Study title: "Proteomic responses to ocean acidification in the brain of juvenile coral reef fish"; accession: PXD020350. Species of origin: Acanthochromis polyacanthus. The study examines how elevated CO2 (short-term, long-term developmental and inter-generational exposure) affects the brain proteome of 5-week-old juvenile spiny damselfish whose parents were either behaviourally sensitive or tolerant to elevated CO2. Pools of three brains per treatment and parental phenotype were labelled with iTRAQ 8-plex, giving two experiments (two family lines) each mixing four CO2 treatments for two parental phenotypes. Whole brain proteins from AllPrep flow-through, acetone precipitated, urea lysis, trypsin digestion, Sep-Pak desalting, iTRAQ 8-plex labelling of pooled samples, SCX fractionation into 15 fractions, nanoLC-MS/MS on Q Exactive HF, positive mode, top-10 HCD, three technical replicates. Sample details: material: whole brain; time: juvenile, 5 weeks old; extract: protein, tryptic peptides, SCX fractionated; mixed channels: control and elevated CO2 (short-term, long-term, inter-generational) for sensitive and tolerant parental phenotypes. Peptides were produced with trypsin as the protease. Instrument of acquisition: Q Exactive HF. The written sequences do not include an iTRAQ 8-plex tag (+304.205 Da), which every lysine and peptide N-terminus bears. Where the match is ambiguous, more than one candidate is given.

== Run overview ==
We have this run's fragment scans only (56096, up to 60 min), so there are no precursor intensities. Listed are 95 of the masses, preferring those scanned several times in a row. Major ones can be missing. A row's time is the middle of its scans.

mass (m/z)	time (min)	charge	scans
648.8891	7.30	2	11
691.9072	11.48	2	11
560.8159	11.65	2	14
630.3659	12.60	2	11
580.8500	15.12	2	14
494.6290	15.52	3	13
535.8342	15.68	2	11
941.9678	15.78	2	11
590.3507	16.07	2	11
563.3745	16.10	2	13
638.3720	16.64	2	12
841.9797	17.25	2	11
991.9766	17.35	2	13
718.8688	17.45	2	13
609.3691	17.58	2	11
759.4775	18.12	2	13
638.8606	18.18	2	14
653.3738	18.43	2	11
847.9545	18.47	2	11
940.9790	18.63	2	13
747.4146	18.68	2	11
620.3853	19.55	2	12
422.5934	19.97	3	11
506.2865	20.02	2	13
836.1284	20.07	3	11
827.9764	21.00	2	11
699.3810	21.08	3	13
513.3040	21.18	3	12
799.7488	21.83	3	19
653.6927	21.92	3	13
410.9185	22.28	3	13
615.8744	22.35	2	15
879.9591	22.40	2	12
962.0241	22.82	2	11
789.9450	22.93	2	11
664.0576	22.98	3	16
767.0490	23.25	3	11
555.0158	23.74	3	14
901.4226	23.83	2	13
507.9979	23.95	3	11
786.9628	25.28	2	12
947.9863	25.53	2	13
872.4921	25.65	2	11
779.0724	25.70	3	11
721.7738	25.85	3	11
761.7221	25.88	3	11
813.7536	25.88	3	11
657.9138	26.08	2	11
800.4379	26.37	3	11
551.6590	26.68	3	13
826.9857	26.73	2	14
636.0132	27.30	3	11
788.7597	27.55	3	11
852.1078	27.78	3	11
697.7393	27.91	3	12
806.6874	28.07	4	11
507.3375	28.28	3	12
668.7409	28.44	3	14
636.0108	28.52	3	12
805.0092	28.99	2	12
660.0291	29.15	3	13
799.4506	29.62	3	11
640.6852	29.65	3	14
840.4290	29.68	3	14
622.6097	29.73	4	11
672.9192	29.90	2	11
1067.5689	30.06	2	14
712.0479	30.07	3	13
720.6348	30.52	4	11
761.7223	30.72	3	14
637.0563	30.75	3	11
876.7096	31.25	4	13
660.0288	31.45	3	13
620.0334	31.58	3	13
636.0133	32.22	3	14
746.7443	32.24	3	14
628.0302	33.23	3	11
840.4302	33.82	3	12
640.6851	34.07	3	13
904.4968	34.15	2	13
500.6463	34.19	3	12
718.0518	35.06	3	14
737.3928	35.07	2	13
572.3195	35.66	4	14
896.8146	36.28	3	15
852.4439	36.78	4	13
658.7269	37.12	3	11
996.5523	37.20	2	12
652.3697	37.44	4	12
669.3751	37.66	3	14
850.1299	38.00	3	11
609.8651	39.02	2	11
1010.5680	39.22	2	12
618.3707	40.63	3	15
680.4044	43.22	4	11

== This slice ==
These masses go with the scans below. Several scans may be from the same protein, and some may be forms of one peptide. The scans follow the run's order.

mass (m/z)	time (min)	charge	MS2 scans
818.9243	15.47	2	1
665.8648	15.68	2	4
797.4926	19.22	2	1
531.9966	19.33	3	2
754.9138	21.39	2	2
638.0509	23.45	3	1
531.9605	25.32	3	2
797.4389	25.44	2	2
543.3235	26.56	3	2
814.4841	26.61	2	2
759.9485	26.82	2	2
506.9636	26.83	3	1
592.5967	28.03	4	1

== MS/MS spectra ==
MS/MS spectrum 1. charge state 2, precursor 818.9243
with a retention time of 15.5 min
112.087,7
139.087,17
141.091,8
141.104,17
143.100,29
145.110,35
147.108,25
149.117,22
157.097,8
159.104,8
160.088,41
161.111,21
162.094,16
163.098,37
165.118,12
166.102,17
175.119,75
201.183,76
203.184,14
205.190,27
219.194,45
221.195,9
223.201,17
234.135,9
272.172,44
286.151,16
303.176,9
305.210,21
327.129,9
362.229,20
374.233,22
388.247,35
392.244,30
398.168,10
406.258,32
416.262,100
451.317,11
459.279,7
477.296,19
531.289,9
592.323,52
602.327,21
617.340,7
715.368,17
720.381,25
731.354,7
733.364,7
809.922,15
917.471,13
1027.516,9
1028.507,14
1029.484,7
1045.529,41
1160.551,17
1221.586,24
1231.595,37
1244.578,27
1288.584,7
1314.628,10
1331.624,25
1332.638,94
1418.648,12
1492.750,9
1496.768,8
Fragment assignments:
112.087,imm R-NH3
175.119,y1
286.151,y2-NH3
303.176,y2
305.210,intact tag
406.258,b1
416.262,y3
459.279,b2-H2O
477.296,b2
531.289,y4
592.323,b3
602.327,y5
720.381,b4
731.354,y6
809.922,precursor-H2O++
917.471,y8
1027.516,y9-H2O
1028.507,y9-NH3
1045.529,y9
1160.551,y10
1221.586,b9
1231.595,y11
Best candidate: TADQVSEADIQR (almost certain)

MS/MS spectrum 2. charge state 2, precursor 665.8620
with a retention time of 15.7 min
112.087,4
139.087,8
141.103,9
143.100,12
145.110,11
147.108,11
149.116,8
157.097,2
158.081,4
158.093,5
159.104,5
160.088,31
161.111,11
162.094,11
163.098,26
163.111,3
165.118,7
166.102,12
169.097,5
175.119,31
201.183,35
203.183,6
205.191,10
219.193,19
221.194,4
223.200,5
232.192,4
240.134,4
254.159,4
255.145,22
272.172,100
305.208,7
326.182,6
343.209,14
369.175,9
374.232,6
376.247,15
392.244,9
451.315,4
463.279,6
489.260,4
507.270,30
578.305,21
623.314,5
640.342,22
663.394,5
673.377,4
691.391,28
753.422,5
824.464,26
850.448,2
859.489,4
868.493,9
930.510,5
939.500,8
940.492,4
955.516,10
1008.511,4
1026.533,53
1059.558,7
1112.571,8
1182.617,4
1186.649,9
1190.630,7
Fragment assignments:
112.087,imm R-NH3
141.103,int(PA-CO)
158.093,y1-NH3
169.097,int(PA)
175.119,y1
240.134,int(PAA)
254.159,y2-H2O
255.145,y2-NH3
272.172,y2
369.175,int(PAAE)
392.244,b1
489.260,b2-H2O
507.270,b2
578.305,b3
623.314,y6-NH3
640.342,y6
663.394,a4
673.377,b4-H2O
691.391,b4
753.422,y7
824.464,y8
859.489,b6
930.510,b7
939.500,y9
1059.558,b8
Best candidate: SDALPAAEPR (highly likely)

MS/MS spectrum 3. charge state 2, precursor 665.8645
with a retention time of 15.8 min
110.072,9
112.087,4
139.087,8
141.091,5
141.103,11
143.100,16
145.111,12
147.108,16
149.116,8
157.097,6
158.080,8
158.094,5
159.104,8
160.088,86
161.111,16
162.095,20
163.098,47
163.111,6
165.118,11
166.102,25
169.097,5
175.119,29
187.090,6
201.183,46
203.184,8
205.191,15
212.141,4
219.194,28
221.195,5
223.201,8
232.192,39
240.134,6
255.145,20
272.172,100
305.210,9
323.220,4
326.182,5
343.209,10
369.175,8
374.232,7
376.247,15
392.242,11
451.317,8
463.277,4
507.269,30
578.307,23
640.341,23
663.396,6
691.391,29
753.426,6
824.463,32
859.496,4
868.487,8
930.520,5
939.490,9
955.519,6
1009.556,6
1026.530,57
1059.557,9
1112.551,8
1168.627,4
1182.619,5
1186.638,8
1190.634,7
Same precursor as scan 2 and at about the same time. The peaks in common include scan 2's b7, b8, y1, y2, y6, y7, y8 and y9.
Fragment assignments:
112.087,imm R-NH3
158.094,y1-NH3
175.119,y1
240.134,int(PAA)
255.145,y2-NH3
272.172,y2
305.210,intact tag
369.175,int(PAAE)
392.242,b1
507.269,b2
578.307,b3
640.341,y6
663.396,a4
691.391,b4
753.426,y7
824.463,y8
930.520,b7
939.490,y9
1059.557,b8
Best candidate: SDALPAAEPR (almost certain)

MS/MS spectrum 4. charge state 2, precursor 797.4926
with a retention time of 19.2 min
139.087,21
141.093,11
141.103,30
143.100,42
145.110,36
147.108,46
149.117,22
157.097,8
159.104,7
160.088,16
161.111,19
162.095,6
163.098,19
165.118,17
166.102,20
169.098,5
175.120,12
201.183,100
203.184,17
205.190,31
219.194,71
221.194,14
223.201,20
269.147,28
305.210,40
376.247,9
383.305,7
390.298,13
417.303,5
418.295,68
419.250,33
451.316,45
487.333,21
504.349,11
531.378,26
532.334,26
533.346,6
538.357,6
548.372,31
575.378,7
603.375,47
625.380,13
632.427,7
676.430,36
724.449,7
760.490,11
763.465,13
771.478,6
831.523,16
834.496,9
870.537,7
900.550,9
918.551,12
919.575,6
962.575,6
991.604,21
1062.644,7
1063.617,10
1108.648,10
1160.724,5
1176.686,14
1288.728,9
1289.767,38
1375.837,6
Fragment assignments:
305.210,intact tag
390.298,a1
418.295,b1
451.316,y1
531.378,b2
632.427,b3
676.430,y3
760.490,b4
763.465,y4
831.523,b5
834.496,y5
900.550,b6-H2O
918.551,b6
1176.686,y8
Best candidate: ILTQASPQK (almost certain)

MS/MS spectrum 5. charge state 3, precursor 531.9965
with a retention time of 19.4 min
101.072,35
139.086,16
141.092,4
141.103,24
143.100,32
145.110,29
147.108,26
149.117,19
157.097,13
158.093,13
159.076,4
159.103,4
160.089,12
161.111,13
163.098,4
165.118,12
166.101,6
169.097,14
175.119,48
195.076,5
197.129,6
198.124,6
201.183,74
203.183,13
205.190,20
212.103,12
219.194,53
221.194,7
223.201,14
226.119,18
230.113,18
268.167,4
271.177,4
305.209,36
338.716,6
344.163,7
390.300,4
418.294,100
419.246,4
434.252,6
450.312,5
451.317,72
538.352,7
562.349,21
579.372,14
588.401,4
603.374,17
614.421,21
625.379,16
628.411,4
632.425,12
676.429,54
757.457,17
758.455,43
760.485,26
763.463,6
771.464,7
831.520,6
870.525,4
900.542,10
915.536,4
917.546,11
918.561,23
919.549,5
Same neutral mass as scan 4, in a different charge state and at about the same time. The peaks in common include that scan's b1, b3, b4, b5, b6, y1, y3 and y4.
Fragment assignments:
101.072,imm Q
305.209,intact tag
338.716,y3++
390.300,a1
418.294,b1
451.317,y1
562.349,y2-NH3
579.372,y2
614.421,b3-H2O
632.425,b3
676.429,y3
760.485,b4
763.463,y4
831.520,b5
900.542,b6-H2O
918.561,b6
Best candidate: ILTQASPQK (almost certain)

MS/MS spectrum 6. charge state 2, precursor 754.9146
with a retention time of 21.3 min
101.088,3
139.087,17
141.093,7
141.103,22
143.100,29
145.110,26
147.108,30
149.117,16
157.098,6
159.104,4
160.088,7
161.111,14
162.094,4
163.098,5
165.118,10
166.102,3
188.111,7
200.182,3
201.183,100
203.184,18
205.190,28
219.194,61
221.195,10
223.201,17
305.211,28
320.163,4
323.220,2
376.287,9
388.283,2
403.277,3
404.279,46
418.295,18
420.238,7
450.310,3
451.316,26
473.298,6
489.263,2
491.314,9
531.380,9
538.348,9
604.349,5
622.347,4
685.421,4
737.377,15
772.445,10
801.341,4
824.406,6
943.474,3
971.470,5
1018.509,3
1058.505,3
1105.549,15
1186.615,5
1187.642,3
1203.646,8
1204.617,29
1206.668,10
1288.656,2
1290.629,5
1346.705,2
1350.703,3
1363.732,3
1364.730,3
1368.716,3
Fragment assignments:
305.211,intact tag
376.287,a1
404.279,b1
451.316,y1
473.298,b2-H2O
491.314,b2
538.348,y2
604.349,b3-H2O
622.347,b3
685.421,y3
737.377,b4
772.445,y4
824.406,b5
971.470,b6
1018.509,y6
1058.505,b7
1105.549,y7
Best candidate: VSMDSFSK (almost certain)

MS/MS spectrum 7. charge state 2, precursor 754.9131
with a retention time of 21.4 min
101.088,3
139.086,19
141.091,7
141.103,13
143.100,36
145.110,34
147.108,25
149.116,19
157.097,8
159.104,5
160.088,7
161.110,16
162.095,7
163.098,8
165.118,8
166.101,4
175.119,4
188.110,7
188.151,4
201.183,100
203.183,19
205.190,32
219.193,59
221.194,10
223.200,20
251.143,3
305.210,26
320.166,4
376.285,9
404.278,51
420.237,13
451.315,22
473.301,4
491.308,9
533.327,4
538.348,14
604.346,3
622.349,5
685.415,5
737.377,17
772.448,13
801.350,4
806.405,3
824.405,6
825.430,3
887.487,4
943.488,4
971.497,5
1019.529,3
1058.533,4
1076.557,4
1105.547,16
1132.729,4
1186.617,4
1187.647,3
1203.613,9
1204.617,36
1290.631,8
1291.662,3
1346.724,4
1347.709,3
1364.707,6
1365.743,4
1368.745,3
Same precursor as scan 6 and at about the same time. The peaks in common include scan 6's b3, b4, b5, y1, y2, y3, y4 and y7.
Fragment assignments:
305.210,intact tag
376.285,a1
404.278,b1
451.315,y1
473.301,b2-H2O
491.308,b2
538.348,y2
604.346,b3-H2O
622.349,b3
685.415,y3
737.377,b4
772.448,y4
806.405,b5-H2O
824.405,b5
887.487,y5
1105.547,y7
Best candidate: VSMDSFSK (almost certain)

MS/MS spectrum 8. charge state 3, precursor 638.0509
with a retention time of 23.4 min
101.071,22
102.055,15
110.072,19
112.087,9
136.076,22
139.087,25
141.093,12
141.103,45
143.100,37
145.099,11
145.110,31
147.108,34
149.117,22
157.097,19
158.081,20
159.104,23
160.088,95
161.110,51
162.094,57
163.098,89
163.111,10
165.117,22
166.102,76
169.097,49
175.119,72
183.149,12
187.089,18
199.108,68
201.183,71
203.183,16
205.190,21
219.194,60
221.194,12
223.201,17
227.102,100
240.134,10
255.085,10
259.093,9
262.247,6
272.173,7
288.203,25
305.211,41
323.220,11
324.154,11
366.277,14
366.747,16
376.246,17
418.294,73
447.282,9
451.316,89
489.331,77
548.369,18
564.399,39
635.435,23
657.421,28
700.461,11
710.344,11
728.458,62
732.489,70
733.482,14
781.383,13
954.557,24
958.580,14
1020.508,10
Fragment assignments:
102.055,imm E
240.134,int(APA)
305.211,intact tag
324.154,int(PEP)
366.747,y4++
418.294,b1
451.316,y1
489.331,b2
564.399,y2
635.435,y3
657.421,b4
700.461,a5
728.458,b5
732.489,y4
954.557,b7
958.580,y6
Best candidate: IAPAAPEPEPALK (almost certain)

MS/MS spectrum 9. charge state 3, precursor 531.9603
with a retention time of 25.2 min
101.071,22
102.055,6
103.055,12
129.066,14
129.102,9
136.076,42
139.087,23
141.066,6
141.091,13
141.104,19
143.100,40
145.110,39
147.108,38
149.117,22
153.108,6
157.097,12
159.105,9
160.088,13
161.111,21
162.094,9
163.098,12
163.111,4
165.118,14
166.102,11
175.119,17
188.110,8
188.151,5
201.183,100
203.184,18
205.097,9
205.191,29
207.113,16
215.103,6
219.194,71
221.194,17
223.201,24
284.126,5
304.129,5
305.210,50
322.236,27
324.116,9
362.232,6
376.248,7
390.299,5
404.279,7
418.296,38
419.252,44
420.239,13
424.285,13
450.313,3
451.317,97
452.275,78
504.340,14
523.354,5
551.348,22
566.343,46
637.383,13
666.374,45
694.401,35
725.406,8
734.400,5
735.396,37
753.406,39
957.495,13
Fragment assignments:
305.210,intact tag
424.285,a1
451.317,y1
452.275,b1
523.354,a2
551.348,b2
566.343,y2
637.383,y3
666.374,b3
694.401,y4
725.406,a4
735.396,b4-H2O
753.406,b4
957.495,b6
Best candidate: FVDSFGADK (almost certain)

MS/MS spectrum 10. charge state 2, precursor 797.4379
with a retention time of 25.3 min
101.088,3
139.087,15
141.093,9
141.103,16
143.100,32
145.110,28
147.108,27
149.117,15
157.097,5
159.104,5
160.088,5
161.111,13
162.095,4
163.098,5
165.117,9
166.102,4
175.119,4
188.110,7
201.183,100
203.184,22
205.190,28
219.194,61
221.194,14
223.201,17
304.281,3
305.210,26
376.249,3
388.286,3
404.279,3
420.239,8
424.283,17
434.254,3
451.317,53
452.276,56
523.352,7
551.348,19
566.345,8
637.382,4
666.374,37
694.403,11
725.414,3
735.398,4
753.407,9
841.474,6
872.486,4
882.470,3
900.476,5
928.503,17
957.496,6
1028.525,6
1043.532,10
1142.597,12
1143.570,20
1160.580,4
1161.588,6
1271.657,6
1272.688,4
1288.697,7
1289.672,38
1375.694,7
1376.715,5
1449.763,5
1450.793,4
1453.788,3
Same neutral mass as scan 9, at another charge and at about the same time. Recurring here: scan 9's b2, b3, b4, b6, y1, y2, y3 and y4.
Fragment assignments:
305.210,intact tag
424.283,a1
451.317,y1
452.276,b1
523.352,a2
551.348,b2
566.345,y2
637.382,y3
666.374,b3
694.403,y4
725.414,a4
735.398,b4-H2O
753.407,b4
841.474,y5
872.486,a5
882.470,b5-H2O
900.476,b5
928.503,y6
957.496,b6
1028.525,b7
1043.532,y7
1142.597,y8
1143.570,b8
Best candidate: FVDSFGADK (almost certain)

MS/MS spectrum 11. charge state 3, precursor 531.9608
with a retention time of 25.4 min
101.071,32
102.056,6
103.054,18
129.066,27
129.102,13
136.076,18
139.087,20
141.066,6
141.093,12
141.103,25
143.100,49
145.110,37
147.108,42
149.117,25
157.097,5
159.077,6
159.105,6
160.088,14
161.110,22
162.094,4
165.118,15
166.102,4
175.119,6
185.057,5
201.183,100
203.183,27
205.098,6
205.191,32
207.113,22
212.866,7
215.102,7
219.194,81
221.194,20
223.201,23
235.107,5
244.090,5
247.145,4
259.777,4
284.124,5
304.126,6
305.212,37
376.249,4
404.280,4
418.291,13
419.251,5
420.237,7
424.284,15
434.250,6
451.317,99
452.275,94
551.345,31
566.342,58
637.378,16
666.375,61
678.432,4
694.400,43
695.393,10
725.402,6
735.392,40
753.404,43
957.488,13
Same neutral mass as scan 10, in a different charge state and at about the same time. The peaks in common include that scan's b2, b3, b4, b6, y1, y2, y3 and y4.
Fragment assignments:
244.090,int(GAD)
305.212,intact tag
424.284,a1
451.317,y1
452.275,b1
551.345,b2
566.342,y2
637.378,y3
666.375,b3
694.400,y4
735.392,b4-H2O
753.404,b4
957.488,b6
Best candidate: FVDSFGADK (almost certain)

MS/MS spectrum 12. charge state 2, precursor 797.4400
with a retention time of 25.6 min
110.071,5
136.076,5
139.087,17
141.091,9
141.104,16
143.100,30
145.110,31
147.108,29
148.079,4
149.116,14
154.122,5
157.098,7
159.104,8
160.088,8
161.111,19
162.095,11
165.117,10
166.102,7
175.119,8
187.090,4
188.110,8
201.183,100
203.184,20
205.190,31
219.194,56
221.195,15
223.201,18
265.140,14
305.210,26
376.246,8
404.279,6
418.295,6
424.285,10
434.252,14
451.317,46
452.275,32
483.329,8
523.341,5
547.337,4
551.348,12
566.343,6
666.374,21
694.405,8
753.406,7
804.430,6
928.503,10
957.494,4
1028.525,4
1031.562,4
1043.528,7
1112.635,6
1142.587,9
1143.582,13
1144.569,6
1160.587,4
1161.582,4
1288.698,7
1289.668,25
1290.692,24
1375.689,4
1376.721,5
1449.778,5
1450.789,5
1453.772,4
Same precursor as scan 10 and at about the same time. Shared peaks include scan 10's b6, b7, y1, y2, y4, y6, y7 and y8.
Fragment assignments:
305.210,intact tag
424.285,a1
451.317,y1
452.275,b1
551.348,b2
566.343,y2
666.374,b3
694.405,y4
753.406,b4
928.503,y6
957.494,b6
1028.525,b7
1043.528,y7
1142.587,y8
Best candidate: FVDSFGADK (almost certain)

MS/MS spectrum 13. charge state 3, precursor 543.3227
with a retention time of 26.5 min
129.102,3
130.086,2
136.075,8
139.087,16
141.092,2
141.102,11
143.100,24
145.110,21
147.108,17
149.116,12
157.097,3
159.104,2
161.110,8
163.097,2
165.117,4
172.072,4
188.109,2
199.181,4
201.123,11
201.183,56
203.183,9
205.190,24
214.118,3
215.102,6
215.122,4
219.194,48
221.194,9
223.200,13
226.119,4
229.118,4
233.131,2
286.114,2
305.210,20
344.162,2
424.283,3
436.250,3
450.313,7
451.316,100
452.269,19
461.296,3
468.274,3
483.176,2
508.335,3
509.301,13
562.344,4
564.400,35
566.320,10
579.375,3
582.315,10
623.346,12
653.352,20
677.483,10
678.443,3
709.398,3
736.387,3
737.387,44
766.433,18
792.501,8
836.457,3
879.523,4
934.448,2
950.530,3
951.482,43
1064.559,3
Fragment assignments:
172.072,int(GGG)
286.114,int(GGGN)
305.210,intact tag
424.283,a1
451.316,y1
509.301,b2
564.400,y2
566.320,b3
623.346,b4
677.483,y3
737.387,b5
792.501,y4
836.457,b6
934.448,b7-NH3
951.482,b7
1064.559,b8
Best candidate: FGGGNVDLLK (almost certain)
Looks chimeric with: YNALLAVQK, charge 3, m/z 543.34; its peaks: y2 579.375, b2 582.315, b3 653.352, y3 678.443, b4 766.433, b5 879.523

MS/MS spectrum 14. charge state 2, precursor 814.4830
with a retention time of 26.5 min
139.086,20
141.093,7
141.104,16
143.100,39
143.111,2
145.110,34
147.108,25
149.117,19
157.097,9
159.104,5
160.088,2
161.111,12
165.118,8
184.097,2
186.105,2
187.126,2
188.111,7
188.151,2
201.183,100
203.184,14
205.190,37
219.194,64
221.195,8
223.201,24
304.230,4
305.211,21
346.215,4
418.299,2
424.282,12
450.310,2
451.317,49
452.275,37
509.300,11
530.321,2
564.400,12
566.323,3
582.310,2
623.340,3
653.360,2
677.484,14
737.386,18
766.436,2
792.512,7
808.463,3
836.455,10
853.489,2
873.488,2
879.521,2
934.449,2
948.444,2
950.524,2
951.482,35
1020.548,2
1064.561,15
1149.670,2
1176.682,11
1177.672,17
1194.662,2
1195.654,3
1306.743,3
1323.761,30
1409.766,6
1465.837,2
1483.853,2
The same neutral mass as scan 13, in a different charge state and at about the same time. The peaks in common include scan 13's b5, b6, b7, b8, y1, y2, y3 and y4.
Fragment assignments:
305.211,intact tag
424.282,a1
451.317,y1
452.275,b1
509.300,b2
564.400,y2
566.323,b3
623.340,b4
677.484,y3
737.386,b5
792.512,y4
808.463,a6
836.455,b6
934.449,b7-NH3
951.482,b7
1064.561,b8
1176.682,y9
Best candidate: FGGGNVDLLK (almost certain)

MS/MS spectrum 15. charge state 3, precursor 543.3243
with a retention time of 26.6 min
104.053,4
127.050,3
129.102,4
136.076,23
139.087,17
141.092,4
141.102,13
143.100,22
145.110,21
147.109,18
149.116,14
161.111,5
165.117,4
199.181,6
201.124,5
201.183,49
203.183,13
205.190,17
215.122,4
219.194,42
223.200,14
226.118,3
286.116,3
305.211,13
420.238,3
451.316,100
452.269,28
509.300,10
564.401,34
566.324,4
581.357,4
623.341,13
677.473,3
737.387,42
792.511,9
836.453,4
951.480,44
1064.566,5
Same neutral mass as scan 14, in a different charge state and at about the same time. Recurring here: that scan's b4, b5, b6, b7, b8, y1, y2 and y4.
Fragment assignments:
286.116,int(GGGN)
305.211,intact tag
451.316,y1
509.300,b2
564.401,y2
566.324,b3
623.341,b4
737.387,b5
792.511,y4
836.453,b6
951.480,b7
1064.566,b8
Best candidate: FGGGNVDLLK (almost certain)

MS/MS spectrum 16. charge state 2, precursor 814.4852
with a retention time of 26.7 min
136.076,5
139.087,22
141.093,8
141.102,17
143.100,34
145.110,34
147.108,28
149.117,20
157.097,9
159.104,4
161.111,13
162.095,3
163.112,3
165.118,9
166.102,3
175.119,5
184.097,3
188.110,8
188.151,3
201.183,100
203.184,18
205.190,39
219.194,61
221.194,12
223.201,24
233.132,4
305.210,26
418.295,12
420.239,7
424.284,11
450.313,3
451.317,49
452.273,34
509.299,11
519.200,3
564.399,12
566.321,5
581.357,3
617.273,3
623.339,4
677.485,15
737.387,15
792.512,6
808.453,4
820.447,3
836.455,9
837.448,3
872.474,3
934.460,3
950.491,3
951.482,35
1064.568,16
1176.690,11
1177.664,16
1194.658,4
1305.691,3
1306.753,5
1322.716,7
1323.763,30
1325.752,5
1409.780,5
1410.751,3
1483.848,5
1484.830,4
The same precursor as scan 14 and at about the same time. Shared peaks include that scan's b6, b7, b8, y1, y2, y3, y4 and y9.
Fragment assignments:
305.210,intact tag
424.284,a1
451.317,y1
452.273,b1
509.299,b2
564.399,y2
566.321,b3
623.339,b4
677.485,y3
737.387,b5
792.512,y4
836.455,b6
934.460,b7-NH3
951.482,b7
1064.568,b8
1176.690,y9
1177.664,b9
Best candidate: FGGGNVDLLK (almost certain)

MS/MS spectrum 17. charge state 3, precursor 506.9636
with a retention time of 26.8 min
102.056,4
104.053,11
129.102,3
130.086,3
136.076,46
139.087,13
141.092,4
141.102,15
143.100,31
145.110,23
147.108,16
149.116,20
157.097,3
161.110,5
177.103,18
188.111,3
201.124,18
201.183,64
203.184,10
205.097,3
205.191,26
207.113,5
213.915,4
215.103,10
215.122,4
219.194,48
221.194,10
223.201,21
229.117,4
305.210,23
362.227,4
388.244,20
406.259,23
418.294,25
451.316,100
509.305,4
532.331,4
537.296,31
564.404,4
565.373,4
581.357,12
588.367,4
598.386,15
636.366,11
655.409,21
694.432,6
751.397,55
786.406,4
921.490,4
Fragment assignments:
104.053,imm M
305.210,intact tag
406.259,b1
451.316,y1
509.305,a2
537.296,b2
581.357,y2-NH3
598.386,y2
636.366,b3
655.409,y3
751.397,b4
921.490,b6
Best candidate: TMVDLGFK (almost certain)

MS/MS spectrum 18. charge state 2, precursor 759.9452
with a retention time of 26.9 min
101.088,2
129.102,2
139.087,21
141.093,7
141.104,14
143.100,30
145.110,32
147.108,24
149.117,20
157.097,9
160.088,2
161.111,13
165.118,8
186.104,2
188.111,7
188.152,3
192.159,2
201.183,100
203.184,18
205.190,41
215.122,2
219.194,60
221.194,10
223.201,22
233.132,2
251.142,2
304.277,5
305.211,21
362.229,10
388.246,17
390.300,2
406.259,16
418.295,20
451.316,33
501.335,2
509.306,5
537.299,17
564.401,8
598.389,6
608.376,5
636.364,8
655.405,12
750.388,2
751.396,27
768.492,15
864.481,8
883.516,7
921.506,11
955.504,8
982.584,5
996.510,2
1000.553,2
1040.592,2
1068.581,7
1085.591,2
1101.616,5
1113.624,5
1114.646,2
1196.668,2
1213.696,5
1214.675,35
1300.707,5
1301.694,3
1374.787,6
Same neutral mass as scan 17, at another charge and at about the same time. Recurring here: scan 17's b1, b2, b3, b4, b6, y1, y2 and y3.
Fragment assignments:
305.211,intact tag
406.259,b1
451.316,y1
509.306,a2
537.299,b2
598.389,y2
608.376,a3
636.364,b3
655.405,y3
751.396,b4
768.492,y4
864.481,b5
883.516,y5
921.506,b6
982.584,y6
1068.581,b7
1113.624,y7
Best candidate: TMVDLGFK (almost certain)

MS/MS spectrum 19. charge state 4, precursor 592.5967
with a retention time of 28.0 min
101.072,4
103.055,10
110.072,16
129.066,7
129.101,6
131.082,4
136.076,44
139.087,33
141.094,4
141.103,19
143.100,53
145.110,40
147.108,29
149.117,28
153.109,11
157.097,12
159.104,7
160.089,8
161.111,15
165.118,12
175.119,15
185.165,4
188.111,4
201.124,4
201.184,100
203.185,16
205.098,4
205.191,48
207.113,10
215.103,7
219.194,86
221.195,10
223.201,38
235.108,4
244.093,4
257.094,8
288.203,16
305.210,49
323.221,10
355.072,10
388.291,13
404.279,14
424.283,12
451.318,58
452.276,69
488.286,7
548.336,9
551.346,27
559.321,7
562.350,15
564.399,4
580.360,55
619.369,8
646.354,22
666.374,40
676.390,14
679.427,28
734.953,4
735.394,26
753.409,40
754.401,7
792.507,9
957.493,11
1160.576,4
Relative to scan 12, this peptide measures about 773.49 Da heavier. Recurring here: that scan's b1, b2, b3, b4, b6 and y1.
Fragment assignments:
244.093,int(GAD)
305.210,intact tag
424.283,a1
451.318,y1
452.276,b1
551.346,b2
562.350,y2-H2O
580.360,y2
619.369,int(ADK)
666.374,b3
676.390,int(GADK)
679.427,y3
735.394,b4-H2O
753.409,b4
792.507,y4
957.493,b6
Best candidate: FVDSFGADKLVEK (almost certain)

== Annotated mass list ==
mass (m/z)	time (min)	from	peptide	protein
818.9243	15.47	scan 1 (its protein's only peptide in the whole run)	TADQVSEADIQR	Neuroendocrine protein 7B2 (A0A3Q1GQV8) (rests on one peptide)
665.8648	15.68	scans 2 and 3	SDALPAAEPR	Reticulon (A0A3Q1GVS2)
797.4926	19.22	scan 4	ILTQASPQK	Reticulon (A0A3Q1GVS2)
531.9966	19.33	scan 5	ILTQASPQK	Reticulon (A0A3Q1GVS2)
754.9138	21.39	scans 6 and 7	VSMDSFSK	Reticulon (A0A3Q1GVS2)
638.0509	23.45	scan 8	IAPAAPEPEPALK	Reticulon (A0A3Q1GVS2)
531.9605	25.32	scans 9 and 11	FVDSFGADK	Trifunctional enzyme subunit alpha, mitochondrial (A0A3Q1FE50)
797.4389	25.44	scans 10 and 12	FVDSFGADK	Trifunctional enzyme subunit alpha, mitochondrial (A0A3Q1FE50)
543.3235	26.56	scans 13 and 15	FGGGNVDLLK	Trifunctional enzyme subunit alpha, mitochondrial (A0A3Q1FE50)
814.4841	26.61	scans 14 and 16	FGGGNVDLLK	Trifunctional enzyme subunit alpha, mitochondrial (A0A3Q1FE50)
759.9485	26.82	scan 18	TMVDLGFK	Trifunctional enzyme subunit alpha, mitochondrial (A0A3Q1FE50)
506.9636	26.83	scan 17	TMVDLGFK	Trifunctional enzyme subunit alpha, mitochondrial (A0A3Q1FE50)
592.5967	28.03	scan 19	FVDSFGADKLVEK	Trifunctional enzyme subunit alpha, mitochondrial (A0A3Q1FE50)

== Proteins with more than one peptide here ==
- Scans 2, 3, 4, 5, 6, 7 and 8: 4 peptides of Reticulon (A0A3Q1GVS2). These scans cover residues 126-148, 363-370 and 768-776 of its 1014 residues.
- Scans 9, 10, 11, 12, 13, 14, 15, 16, 17, 18 and 19: 4 peptides of Trifunctional enzyme subunit alpha, mitochondrial (A0A3Q1FE50). These scans cover residues 611-628 and 720-732 of its 763 residues.